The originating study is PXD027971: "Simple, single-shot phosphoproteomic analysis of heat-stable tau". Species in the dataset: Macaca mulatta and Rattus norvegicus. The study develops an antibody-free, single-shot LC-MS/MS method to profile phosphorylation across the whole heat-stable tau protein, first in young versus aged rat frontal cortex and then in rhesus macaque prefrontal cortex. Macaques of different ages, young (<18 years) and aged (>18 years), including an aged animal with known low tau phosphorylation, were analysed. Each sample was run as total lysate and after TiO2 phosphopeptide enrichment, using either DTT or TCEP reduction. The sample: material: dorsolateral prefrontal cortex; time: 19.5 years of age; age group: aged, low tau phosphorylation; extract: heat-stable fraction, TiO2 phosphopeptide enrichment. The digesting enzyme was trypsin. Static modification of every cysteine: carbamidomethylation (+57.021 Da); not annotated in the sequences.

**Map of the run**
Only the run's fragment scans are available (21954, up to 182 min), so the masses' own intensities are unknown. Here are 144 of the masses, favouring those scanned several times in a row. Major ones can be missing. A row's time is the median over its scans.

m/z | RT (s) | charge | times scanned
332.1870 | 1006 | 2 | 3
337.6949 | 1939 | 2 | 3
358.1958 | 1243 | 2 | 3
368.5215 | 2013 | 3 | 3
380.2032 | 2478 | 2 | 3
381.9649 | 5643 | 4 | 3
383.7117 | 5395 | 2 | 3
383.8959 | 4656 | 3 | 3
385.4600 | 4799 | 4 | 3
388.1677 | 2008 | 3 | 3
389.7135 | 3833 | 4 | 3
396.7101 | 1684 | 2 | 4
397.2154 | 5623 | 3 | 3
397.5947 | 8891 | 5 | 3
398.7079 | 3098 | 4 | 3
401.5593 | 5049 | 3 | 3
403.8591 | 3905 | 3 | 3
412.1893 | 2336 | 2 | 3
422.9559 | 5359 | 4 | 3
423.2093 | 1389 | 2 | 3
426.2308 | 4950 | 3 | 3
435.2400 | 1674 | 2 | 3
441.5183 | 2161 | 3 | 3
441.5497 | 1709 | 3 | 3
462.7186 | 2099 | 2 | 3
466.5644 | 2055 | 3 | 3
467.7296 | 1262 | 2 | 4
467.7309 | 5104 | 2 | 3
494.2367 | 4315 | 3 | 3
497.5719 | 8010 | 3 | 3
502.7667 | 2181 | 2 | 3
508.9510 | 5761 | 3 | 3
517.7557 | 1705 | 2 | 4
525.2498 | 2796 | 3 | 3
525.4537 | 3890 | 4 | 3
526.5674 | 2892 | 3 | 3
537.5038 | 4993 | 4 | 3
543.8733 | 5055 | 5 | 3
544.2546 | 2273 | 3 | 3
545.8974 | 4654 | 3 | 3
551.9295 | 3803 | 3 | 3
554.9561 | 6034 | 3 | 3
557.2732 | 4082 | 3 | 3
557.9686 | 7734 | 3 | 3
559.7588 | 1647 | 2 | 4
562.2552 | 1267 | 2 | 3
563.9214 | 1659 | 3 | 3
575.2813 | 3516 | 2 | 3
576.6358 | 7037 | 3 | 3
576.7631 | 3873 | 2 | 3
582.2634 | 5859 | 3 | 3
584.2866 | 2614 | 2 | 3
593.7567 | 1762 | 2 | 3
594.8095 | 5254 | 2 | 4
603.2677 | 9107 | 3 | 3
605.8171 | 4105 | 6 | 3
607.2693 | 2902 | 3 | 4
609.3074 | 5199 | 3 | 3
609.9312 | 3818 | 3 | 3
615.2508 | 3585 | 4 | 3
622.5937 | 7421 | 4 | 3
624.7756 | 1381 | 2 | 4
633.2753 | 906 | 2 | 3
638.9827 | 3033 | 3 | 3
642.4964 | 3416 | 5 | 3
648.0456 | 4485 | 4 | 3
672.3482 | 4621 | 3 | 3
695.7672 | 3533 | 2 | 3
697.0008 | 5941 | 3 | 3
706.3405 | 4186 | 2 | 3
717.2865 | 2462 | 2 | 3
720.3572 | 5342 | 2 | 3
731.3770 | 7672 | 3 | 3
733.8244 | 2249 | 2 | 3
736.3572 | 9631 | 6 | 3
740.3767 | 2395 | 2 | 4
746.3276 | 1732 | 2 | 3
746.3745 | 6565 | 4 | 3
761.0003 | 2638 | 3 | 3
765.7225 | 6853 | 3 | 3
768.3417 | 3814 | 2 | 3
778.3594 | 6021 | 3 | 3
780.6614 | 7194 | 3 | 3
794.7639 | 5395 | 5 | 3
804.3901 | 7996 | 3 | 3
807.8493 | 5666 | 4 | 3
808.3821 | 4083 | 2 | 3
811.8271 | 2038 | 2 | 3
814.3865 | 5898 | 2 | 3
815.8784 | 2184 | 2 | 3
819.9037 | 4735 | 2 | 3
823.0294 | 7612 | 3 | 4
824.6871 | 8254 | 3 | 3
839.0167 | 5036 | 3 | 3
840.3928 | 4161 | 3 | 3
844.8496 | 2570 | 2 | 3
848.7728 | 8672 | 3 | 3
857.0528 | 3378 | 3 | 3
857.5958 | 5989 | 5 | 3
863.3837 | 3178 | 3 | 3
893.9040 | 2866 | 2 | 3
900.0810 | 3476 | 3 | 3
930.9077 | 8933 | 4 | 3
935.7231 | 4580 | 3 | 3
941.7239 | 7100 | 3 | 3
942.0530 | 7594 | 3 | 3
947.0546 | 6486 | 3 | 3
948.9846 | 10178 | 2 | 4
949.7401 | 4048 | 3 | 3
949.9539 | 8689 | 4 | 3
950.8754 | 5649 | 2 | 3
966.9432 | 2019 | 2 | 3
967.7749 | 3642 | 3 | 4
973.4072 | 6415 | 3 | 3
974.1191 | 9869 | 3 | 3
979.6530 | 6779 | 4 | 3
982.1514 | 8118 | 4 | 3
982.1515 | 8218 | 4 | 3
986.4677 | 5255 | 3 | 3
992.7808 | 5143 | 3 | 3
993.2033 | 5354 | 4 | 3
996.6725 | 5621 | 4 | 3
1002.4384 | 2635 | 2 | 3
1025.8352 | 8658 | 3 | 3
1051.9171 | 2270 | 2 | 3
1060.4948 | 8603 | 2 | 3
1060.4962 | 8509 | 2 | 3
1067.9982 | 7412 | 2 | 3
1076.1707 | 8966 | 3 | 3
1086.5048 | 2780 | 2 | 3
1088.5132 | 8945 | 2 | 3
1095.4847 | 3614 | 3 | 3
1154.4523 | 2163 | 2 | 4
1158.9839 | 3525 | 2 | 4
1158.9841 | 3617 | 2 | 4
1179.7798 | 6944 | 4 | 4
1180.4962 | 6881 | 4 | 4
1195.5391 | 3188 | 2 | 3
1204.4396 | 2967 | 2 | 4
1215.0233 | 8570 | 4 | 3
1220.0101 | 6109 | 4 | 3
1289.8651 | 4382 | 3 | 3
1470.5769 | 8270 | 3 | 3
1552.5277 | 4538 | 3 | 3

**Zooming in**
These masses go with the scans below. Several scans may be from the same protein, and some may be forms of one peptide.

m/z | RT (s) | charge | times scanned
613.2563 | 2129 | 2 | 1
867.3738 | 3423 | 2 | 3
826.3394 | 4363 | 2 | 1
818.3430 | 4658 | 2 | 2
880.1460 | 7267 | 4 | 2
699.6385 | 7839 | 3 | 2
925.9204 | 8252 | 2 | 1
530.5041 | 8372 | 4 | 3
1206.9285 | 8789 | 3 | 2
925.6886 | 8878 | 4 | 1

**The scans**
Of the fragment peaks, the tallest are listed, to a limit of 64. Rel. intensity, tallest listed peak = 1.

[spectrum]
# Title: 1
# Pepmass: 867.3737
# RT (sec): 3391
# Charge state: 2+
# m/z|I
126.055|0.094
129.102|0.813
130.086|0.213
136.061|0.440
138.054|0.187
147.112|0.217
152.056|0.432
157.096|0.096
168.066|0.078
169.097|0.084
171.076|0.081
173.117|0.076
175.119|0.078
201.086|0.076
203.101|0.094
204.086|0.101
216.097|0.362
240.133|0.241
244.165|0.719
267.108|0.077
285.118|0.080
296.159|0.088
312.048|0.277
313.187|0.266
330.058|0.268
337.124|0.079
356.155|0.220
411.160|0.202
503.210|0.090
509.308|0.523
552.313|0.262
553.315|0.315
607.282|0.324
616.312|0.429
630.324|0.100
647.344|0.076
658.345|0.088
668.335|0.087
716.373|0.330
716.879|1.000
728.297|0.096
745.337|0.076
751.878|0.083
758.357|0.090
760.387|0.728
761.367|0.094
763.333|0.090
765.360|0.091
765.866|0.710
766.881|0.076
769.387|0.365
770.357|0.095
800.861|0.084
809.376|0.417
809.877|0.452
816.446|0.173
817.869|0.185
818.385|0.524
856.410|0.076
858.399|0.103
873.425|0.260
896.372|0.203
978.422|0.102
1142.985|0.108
Best candidate: NTSAEKELSS(ph)PVS(ph)PK (prob. 80%) or NTSAEKELS(ph)SPVS(ph)PK (prob. 20%)
The peaks do not settle the modification site.
Fragment matches (first sequence): 147.112 [y1], 244.165 [y2], 411.160 [y3], 607.282 [y5], 216.097 [b2], 503.210 [b5], 873.425 [b8], 129.102 [y1-H2O], 130.086 [y1-NH3], 313.187 [y3-H3PO4], 509.308 [y5-H3PO4], 763.333 [y7-H3PO4], 761.367 [y14-H3PO4(2+)], 285.118 [b3-H2O], 356.155 [b4-H2O], 818.385 [parent-H3PO4(2+)]

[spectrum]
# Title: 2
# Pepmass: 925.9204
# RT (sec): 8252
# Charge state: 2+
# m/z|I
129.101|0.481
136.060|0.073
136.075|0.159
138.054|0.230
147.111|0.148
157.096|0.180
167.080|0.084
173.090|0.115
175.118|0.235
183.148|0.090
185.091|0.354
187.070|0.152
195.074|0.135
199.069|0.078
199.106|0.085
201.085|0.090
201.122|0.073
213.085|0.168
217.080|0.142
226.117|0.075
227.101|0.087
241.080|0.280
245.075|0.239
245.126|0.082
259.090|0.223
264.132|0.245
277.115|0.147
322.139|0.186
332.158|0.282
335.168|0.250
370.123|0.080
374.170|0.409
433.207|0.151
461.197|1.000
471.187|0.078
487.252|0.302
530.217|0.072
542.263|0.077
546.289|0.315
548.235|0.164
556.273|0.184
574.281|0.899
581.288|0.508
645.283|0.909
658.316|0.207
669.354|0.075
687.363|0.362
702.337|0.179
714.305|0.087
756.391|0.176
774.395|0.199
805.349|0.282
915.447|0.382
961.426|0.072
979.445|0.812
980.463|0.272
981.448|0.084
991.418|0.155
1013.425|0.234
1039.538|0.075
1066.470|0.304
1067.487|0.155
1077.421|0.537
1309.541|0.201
Best candidate: SPFEIISPPAS(ph)PPEM(ox)VG (prob. 98%)
Fragment matches: 322.139 [y3], 548.235 [y5], 645.283 [y6], 1077.421 [y10], 185.091 [b2], 332.158 [b3], 461.197 [b4], 574.281 [b5], 687.363 [b6], 774.395 [b7], 1039.538 [b10], 530.217 [y5-H2O], 581.288 [y6-CH4SO], 714.305 [y7-H3PO4], 979.445 [y10-H3PO4], 1013.425 [y10-CH4SO], 1066.470 [y11-H3PO4], 167.080 [b2-H2O], 556.273 [b5-H2O], 669.354 [b6-H2O], 756.391 [b7-H2O], 157.096 [a2], 433.207 [a4], 546.289 [a5], 199.106 [PE-CO internal], 201.122 [IS internal], 227.101 [PE internal], 245.126 [PF internal], 277.115 [FE internal], 374.170 [PFE internal], 471.187 [PPEM(ox) internal], 487.252 [PFEI internal]

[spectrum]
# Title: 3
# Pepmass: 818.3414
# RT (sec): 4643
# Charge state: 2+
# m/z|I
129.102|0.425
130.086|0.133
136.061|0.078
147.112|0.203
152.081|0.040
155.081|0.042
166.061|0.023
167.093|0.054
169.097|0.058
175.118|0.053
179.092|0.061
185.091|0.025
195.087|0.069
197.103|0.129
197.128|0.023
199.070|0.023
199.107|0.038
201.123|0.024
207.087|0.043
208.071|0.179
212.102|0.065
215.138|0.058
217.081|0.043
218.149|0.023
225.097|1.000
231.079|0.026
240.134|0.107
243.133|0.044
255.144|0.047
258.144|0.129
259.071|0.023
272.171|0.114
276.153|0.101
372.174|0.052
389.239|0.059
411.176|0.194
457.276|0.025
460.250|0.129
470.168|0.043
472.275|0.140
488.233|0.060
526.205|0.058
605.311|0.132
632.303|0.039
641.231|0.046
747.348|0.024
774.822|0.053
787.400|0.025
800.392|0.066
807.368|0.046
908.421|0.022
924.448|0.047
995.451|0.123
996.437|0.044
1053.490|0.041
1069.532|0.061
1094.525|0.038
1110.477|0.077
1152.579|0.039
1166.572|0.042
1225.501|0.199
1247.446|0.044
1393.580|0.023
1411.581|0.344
Best candidate: SHWDDSTSDSELEK (prob. 99%)
Fragment matches: 147.112 [y1], 276.153 [y2], 389.239 [y3], 605.311 [y5], 807.368 [y7], 908.421 [y8], 995.451 [y9], 1110.477 [y10], 1225.501 [y11], 1411.581 [y12], 774.822 [y13(2+)], 225.097 [b2], 411.176 [b3], 526.205 [b4], 641.231 [b5], 1247.446 [b11], 129.102 [y1-H2O], 130.086 [y1-NH3], 258.144 [y2-H2O], 1393.580 [y12-H2O], 207.087 [b2-H2O], 197.103 [a2], 199.070 [SE-H2O internal], 215.138 [EL-CO internal], 217.081 [SE internal], 243.133 [EL internal], 372.174 [ELE internal]

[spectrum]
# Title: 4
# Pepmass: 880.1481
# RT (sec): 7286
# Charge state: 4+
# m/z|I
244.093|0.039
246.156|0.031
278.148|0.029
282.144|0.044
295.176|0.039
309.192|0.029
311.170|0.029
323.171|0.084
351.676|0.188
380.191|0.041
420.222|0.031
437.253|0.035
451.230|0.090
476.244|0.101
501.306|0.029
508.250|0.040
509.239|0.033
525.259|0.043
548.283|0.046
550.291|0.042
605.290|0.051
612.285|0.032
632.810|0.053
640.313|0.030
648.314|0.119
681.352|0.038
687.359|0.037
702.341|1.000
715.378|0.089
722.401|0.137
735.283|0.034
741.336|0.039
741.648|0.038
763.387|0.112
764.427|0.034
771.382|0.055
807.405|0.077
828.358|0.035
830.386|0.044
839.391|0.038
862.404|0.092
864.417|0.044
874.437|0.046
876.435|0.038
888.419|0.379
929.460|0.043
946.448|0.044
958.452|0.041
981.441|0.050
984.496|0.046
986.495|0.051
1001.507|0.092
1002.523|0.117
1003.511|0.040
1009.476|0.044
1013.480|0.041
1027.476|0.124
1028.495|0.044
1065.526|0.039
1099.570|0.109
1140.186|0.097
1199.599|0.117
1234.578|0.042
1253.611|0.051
Best candidate: ERSEKEAQS(ph)PS(ph)PPHPISM(ox)GPPTLWPETEAR (prob. 55%) or ERSEKEAQS(ph)PSPPHPIS(ph)M(ox)GPPTLWPETEAR (prob. 15%) or ERSEKEAQSPS(ph)PPHPIS(ph)M(ox)GPPTLWPETEAR (prob. 15%)
The peaks do not settle the modification site.
Fragment matches (first sequence): 246.156 [y2], 476.244 [y4], 605.290 [y5], 702.341 [y6], 351.676 [y6(2+)], 888.419 [y7], 1001.507 [y8], 1199.599 [y10], 380.191 [b6(2+)], 830.386 [b7], 958.452 [b8], 984.496 [y8-NH3], 640.313 [y11-NH3(2+)], 1027.476 [b9-H3PO4], 735.283 [b12-NH3(2+)]

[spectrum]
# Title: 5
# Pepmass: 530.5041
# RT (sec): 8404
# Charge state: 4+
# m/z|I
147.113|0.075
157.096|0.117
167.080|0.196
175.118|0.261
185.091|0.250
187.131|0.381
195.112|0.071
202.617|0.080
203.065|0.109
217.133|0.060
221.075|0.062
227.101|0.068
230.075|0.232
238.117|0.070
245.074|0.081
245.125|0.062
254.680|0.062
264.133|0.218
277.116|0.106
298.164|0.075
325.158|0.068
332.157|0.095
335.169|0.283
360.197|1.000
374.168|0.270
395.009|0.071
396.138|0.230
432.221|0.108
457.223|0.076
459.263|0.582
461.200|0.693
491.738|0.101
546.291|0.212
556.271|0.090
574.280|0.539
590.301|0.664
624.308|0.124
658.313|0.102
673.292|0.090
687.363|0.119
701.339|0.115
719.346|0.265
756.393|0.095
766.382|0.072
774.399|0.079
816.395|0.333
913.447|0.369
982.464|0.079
Relative to scan 2, the neutral mass is about 268.16 Da heavier. Shared peaks include scan 2's b2, b3, b4, b5, b6 and b7. Moved by the same mass: that scan's y3 to 590.301 (y5 here), y5 to 816.395 (y7 here), y6 to 913.447 (y8 here).
Best candidate: SPFEIISPPAS(ph)PPEMVGQR (prob. 99%)
Fragment matches: 175.118 [y1], 360.197 [y3], 459.263 [y4], 590.301 [y5], 719.346 [y6], 816.395 [y7], 913.447 [y8], 457.223 [y8(2+)], 673.292 [y12(2+)], 185.091 [b2], 332.157 [b3], 461.200 [b4], 574.280 [b5], 687.363 [b6], 774.399 [b7], 701.339 [y6-H2O], 982.464 [y9-H3PO4], 491.738 [y9-H3PO4(2+)], 624.308 [y12-H3PO4(2+)], 167.080 [b2-H2O], 556.271 [b5-H2O], 756.393 [b7-H2O], 157.096 [a2], 546.291 [a5], 195.112 [PP internal], 217.133 [PF-CO internal], 227.101 [PE internal], 245.125 [PF internal], 277.116 [FE internal], 374.168 [PFE internal]

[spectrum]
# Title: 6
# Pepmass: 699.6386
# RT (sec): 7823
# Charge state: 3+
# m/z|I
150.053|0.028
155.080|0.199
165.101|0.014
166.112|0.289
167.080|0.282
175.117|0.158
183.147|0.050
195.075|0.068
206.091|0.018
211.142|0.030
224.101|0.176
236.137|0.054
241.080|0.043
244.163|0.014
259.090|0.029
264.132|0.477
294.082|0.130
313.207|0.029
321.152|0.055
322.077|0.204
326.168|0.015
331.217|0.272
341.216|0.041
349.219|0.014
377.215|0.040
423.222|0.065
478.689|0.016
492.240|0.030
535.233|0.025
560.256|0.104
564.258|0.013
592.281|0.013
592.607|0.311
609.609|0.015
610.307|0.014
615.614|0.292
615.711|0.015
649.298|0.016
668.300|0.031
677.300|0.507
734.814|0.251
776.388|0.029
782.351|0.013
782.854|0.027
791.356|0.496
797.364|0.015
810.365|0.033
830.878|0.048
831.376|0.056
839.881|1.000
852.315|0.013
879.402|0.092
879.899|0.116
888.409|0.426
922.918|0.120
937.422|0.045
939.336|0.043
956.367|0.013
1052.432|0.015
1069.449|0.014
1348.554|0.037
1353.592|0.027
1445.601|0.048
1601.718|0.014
Best candidate: GPS(ph)PPLNGNILSCS(ph)PDRR (prob. 85%) or GPS(ph)PPLNGNILS(ph)CSPDRR (prob. 5%)
The peaks do not settle the modification site.
Fragment matches (first sequence): 175.117 [y1], 331.217 [y2], 166.112 [y2(2+)], 734.814 [y12(2+)], 791.356 [y13(2+)], 839.881 [y14(2+)], 888.409 [y15(2+)], 592.607 [y15(3+)], 155.080 [b2], 322.077 [b3], 313.207 [y2-H2O], 852.315 [y6-H2O], 939.336 [y7-H2O], 1052.432 [y8-H2O], 782.351 [y13-H2O(2+)], 830.878 [y14-H2O(2+)], 831.376 [y14-NH3(2+)], 879.402 [y15-H2O(2+)], 879.899 [y15-NH3(2+)], 922.918 [y16-H3PO4(2+)], 224.101 [b3-H3PO4], 321.152 [b4-H3PO4], 294.082 [a3], 183.147 [PL-CO internal], 211.142 [PL internal], 341.216 [NIL internal]

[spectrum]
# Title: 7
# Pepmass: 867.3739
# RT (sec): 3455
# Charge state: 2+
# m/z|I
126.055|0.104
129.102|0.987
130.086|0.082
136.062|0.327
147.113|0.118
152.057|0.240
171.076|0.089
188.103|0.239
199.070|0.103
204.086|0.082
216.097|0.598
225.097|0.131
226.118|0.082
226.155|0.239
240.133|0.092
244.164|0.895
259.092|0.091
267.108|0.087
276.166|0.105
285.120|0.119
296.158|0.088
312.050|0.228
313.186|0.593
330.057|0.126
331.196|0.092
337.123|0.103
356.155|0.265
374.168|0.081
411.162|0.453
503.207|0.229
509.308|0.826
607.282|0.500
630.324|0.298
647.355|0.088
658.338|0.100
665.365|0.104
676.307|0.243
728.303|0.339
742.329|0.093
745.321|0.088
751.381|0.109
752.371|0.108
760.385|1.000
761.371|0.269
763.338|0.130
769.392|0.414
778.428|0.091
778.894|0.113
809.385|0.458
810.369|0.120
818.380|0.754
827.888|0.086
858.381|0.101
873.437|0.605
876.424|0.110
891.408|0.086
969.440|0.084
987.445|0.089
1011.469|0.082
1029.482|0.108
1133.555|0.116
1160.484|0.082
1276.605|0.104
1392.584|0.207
Best candidate: NTSAEKELSS(ph)PVS(ph)PK (prob. 95%)
Fragment matches: 147.113 [y1], 244.164 [y2], 411.162 [y3], 607.282 [y5], 216.097 [b2], 374.168 [b4], 503.207 [b5], 873.437 [b8], 129.102 [y1-H2O], 130.086 [y1-NH3], 226.155 [y2-H2O], 313.186 [y3-H3PO4], 509.308 [y5-H3PO4], 676.307 [y6-H3PO4], 763.338 [y7-H3PO4], 876.424 [y8-H3PO4], 1133.555 [y10-H3PO4], 761.371 [y14-H3PO4(2+)], 199.070 [b2-NH3], 285.120 [b3-H2O], 356.155 [b4-H2O], 742.329 [b7-H2O], 1029.482 [b10-H3PO4], 1392.584 [b13-H3PO4], 745.321 [b14-H3PO4(2+)], 188.103 [a2], 818.380 [parent-H3PO4(2+)]

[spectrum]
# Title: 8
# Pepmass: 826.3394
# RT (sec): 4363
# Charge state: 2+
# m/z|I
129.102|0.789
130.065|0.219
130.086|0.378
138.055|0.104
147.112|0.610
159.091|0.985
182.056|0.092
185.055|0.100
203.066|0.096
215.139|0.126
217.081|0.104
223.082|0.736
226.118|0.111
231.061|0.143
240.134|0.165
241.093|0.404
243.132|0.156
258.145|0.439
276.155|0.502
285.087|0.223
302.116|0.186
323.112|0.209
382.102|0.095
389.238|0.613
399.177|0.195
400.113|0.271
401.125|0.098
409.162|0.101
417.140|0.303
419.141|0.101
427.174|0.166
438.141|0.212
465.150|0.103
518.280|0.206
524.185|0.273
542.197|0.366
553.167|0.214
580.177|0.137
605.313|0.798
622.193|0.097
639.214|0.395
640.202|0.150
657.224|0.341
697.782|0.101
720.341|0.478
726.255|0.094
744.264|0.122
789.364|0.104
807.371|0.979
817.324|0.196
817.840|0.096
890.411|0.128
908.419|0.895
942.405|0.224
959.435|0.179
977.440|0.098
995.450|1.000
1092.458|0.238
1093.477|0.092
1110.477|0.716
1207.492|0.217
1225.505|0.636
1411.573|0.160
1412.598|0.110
Relative to scan 3, the neutral mass is about 16.00 Da heavier. Shared peaks include scan 3's y3, y5, y7, y8, y9, y10, y11 and y12. Moved by the same mass: that scan's b2 to 241.093, b3 to 427.174, b4 to 542.197, b5 to 657.224.
Best candidate: SH(ox)WDDSTSDSELEK (prob. 75%)
Fragment matches: 147.112 [y1], 276.155 [y2], 389.238 [y3], 518.280 [y4], 605.313 [y5], 720.341 [y6], 807.371 [y7], 908.419 [y8], 995.450 [y9], 1110.477 [y10], 1225.505 [y11], 1411.573 [y12], 241.093 [b2], 427.174 [b3], 542.197 [b4], 657.224 [b5], 744.264 [b6], 524.185 [b9(2+)], 129.102 [y1-H2O], 130.086 [y1-NH3], 258.145 [y2-H2O], 789.364 [y7-H2O], 890.411 [y8-H2O], 977.440 [y9-H2O], 1092.458 [y10-H2O], 1207.492 [y11-H2O], 697.782 [y12-NH3(2+)], 223.082 [b2-H2O], 409.162 [b3-H2O], 639.214 [b5-H2O], 399.177 [a3], 185.055 [DS-H2O internal], 203.066 [DS internal], 215.139 [EL-CO internal], 217.081 [SE internal], 231.061 [DD internal], 243.132 [EL internal], 417.140 [WDD internal], 419.141 [DDST internal], 159.091 [Imm-W]

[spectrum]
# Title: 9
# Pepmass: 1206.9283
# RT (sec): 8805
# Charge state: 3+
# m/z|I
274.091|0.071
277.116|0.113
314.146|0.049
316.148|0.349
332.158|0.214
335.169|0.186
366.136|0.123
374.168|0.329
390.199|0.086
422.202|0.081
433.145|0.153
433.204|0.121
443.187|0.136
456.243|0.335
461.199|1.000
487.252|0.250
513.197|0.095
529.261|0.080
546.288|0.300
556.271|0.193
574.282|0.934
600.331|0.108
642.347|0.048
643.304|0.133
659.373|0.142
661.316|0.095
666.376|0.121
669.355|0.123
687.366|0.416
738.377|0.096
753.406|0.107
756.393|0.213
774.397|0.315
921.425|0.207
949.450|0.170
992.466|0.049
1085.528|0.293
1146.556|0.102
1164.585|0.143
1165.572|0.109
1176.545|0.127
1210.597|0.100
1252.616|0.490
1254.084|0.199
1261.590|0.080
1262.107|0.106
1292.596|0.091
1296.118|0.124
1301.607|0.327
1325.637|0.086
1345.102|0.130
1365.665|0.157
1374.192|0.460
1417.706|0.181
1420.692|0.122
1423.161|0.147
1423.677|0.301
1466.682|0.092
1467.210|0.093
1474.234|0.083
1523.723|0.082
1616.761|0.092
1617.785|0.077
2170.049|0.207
Best candidate: SPFEIISPPASPPEMVGQRVPS(ph)APGQESPIPDPK (prob. 45%) or SPFEIISPPAS(ph)PPEMVGQRVPSAPGQESPIPDPK (prob. 45%)
The peaks do not settle the modification site.
Fragment matches (first sequence): 456.243 [y4], 666.376 [y6], 753.406 [y7], 1164.585 [y11], 2170.049 [y20], 1085.528 [y20(2+)], 1423.161 [y27(2+)], 1466.682 [y28(2+)], 332.158 [b3], 461.199 [b4], 574.282 [b5], 687.366 [b6], 774.397 [b7], 1146.556 [y11-H2O], 1325.637 [y26-H3PO4(2+)], 1374.192 [y27-H3PO4(2+)], 1417.706 [y28-H3PO4(2+)], 1474.234 [y29-H3PO4(2+)], 314.146 [b3-H2O], 443.187 [b4-H2O], 556.271 [b5-H2O], 669.355 [b6-H2O], 756.393 [b7-H2O], 1296.118 [b25-H2O(2+)], 433.204 [a4], 546.288 [a5], 659.373 [a6], 277.116 [FE internal], 374.168 [PFE internal], 390.199 [FEI internal], 433.145 [PS(ph)AP internal], 487.252 [PFEI internal], 600.331 [PFEII internal]

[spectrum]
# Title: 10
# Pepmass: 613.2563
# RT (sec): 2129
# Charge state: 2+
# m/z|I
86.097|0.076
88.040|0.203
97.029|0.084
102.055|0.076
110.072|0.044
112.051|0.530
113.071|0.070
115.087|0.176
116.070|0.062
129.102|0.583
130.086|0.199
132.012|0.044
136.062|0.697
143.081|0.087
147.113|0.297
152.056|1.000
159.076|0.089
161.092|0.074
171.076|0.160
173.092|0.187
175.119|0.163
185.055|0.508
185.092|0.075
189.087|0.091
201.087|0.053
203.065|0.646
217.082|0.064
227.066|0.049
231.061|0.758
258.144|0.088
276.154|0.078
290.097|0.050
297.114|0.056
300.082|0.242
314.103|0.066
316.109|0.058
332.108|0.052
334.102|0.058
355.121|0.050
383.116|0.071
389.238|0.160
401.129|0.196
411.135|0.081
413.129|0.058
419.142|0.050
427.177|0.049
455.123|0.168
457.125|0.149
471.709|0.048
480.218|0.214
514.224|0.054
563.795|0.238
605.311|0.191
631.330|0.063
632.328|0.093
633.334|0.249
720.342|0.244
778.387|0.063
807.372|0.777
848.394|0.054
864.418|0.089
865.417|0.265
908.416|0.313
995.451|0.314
Relative to scan 3, the neutral mass is about 410.17 Da lighter. The peaks in common include that scan's y1, y2, y3, y5, y7, y8 and y9. Moved by the same mass: that scan's b5 to 231.061 (b2 here).
Best candidate: DDSTSDSELEK (prob. 99%)
Fragment matches: 147.113 [y1], 276.154 [y2], 389.238 [y3], 605.311 [y5], 720.342 [y6], 807.372 [y7], 908.416 [y8], 995.451 [y9], 231.061 [b2], 419.142 [b4], 129.102 [y1-H2O], 130.086 [y1-NH3], 258.144 [y2-H2O], 300.082 [b3-H2O], 401.129 [b4-H2O], 88.040 [a1], 203.065 [a2], 290.097 [a3], 161.092 [ST-CO internal], 171.076 [ST-H2O internal], 189.087 [ST internal], 217.082 [SE internal], 332.108 [DSE internal], 86.097 [Imm-L/I], 102.055 [Imm-E]

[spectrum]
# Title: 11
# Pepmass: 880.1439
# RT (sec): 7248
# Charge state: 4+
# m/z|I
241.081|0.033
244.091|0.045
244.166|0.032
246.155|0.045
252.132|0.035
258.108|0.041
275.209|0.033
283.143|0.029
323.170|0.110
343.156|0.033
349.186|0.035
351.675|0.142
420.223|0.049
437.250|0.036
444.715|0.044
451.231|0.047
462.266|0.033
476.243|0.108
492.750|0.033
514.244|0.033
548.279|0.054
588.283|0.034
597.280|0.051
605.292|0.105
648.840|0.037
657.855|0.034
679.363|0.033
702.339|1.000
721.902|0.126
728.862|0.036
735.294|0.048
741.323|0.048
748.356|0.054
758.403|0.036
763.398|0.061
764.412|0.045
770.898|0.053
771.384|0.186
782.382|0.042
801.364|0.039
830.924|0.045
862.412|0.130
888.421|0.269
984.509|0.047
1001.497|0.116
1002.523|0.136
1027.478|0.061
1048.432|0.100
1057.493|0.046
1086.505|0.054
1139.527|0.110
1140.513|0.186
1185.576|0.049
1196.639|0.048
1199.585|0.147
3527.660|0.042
Best candidate: ERSEKEAQS(ph)PS(ph)PPHPISM(ox)GPPTLWPETEAR (prob. 45%) or ERSEKEAQS(ph)PSPPHPIS(ph)M(ox)GPPTLWPETEAR (prob. 15%) or ERS(ph)EKEAQSPS(ph)PPHPISM(ox)GPPTLWPETEAR (prob. 15%) or ERSEKEAQSPS(ph)PPHPIS(ph)M(ox)GPPTLWPETEAR (prob. 5%)
The peaks do not settle the modification site.
Fragment matches (first sequence): 246.155 [y2], 476.243 [y4], 605.292 [y5], 702.339 [y6], 351.675 [y6(2+)], 888.421 [y7], 444.715 [y7(2+)], 1001.497 [y8], 1199.585 [y10], 648.840 [y11(2+)], 343.156 [y6-NH3(2+)], 492.750 [y8-NH3(2+)], 1139.527 [y20-H2O(2+)], 1027.478 [b9-H3PO4], 514.244 [b9-H3PO4(2+)], 252.132 [GPP internal]

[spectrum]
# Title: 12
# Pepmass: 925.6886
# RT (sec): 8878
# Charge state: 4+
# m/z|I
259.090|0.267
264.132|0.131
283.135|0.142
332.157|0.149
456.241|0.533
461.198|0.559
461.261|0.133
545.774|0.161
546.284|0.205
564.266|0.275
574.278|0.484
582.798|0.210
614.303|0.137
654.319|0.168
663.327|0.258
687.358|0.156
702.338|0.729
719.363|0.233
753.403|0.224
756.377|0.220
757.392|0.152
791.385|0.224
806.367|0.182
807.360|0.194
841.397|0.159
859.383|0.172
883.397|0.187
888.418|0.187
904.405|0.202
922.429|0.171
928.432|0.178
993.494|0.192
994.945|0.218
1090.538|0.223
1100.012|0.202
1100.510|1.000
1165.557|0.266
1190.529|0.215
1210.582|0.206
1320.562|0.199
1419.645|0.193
Best candidate: SPFEIIS(ph)PPAS(ph)PPEMVGQRVPSAPGQESPIPDPK picked at isotope +1 (prob. 25%) or SPFEIISPPAS(ph)PPEMVGQRVPS(ph)APGQESPIPDPK picked at isotope +1 (prob. 15%) or SPFEIIS(ph)PPASPPEMVGQRVPS(ph)APGQESPIPDPK picked at isotope +1 (prob. 10%)
The peaks do not settle the modification site.
Fragment matches (first sequence): 456.241 [y4], 753.403 [y7], 582.798 [y11(2+)], 332.157 [b3], 461.198 [b4], 574.278 [b5], 687.358 [b6], 993.494 [y9-NH3], 756.377 [b7-H3PO4], 546.284 [a5], 283.135 [PGQ internal]

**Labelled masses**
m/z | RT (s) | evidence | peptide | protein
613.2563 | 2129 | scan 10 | DDSTSDSELEK | Microtubule associated protein 1A (G7MX09)
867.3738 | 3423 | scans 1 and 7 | NTSAEKELSS(ph)PVS(ph)PK | Microtubule associated protein 1A (G7MX09)
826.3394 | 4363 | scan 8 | SH(ox)WDDSTSDSELEK (uncertain) | Microtubule associated protein 1A (G7MX09), if the peptide is right
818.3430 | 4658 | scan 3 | SHWDDSTSDSELEK | Microtubule associated protein 1A (G7MX09)
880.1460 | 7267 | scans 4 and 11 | ERSEKEAQS(ph)PS(ph)PPHPISM(ox)GPPTLWPETEAR (site uncertain) | Microtubule associated protein 1A (G7MX09)
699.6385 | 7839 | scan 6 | GPS(ph)PPLNGNILSCS(ph)PDRR (site uncertain) | Microtubule associated protein 1A (G7MX09)
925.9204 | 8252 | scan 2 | SPFEIISPPAS(ph)PPEM(ox)VG | Microtubule associated protein 1A (G7MX09)
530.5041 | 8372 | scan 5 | SPFEIISPPAS(ph)PPEMVGQR | Microtubule associated protein 1A (G7MX09)
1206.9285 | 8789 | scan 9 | SPFEIISPPASPPEMVGQRVPS(ph)APGQESPIPDPK (site uncertain) | Microtubule associated protein 1A (G7MX09)
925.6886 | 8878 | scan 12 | SPFEIIS(ph)PPAS(ph)PPEMVGQRVPSAPGQESPIPDPK picked at isotope +1 (only a guess) | Microtubule associated protein 1A (G7MX09), if the peptide is right

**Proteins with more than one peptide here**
- Scans 1, 2, 3, 4, 5, 6, 7, 9, 10 and 11: 8 peptides of Microtubule associated protein 1A (EGK_17426, G7MX09). These scans cover residues 2072-2105, 2291-2305, 2353-2370, 2380-2393 and 2397-2426 of its 2992 residues. Scans 8 and 12 may belong here too.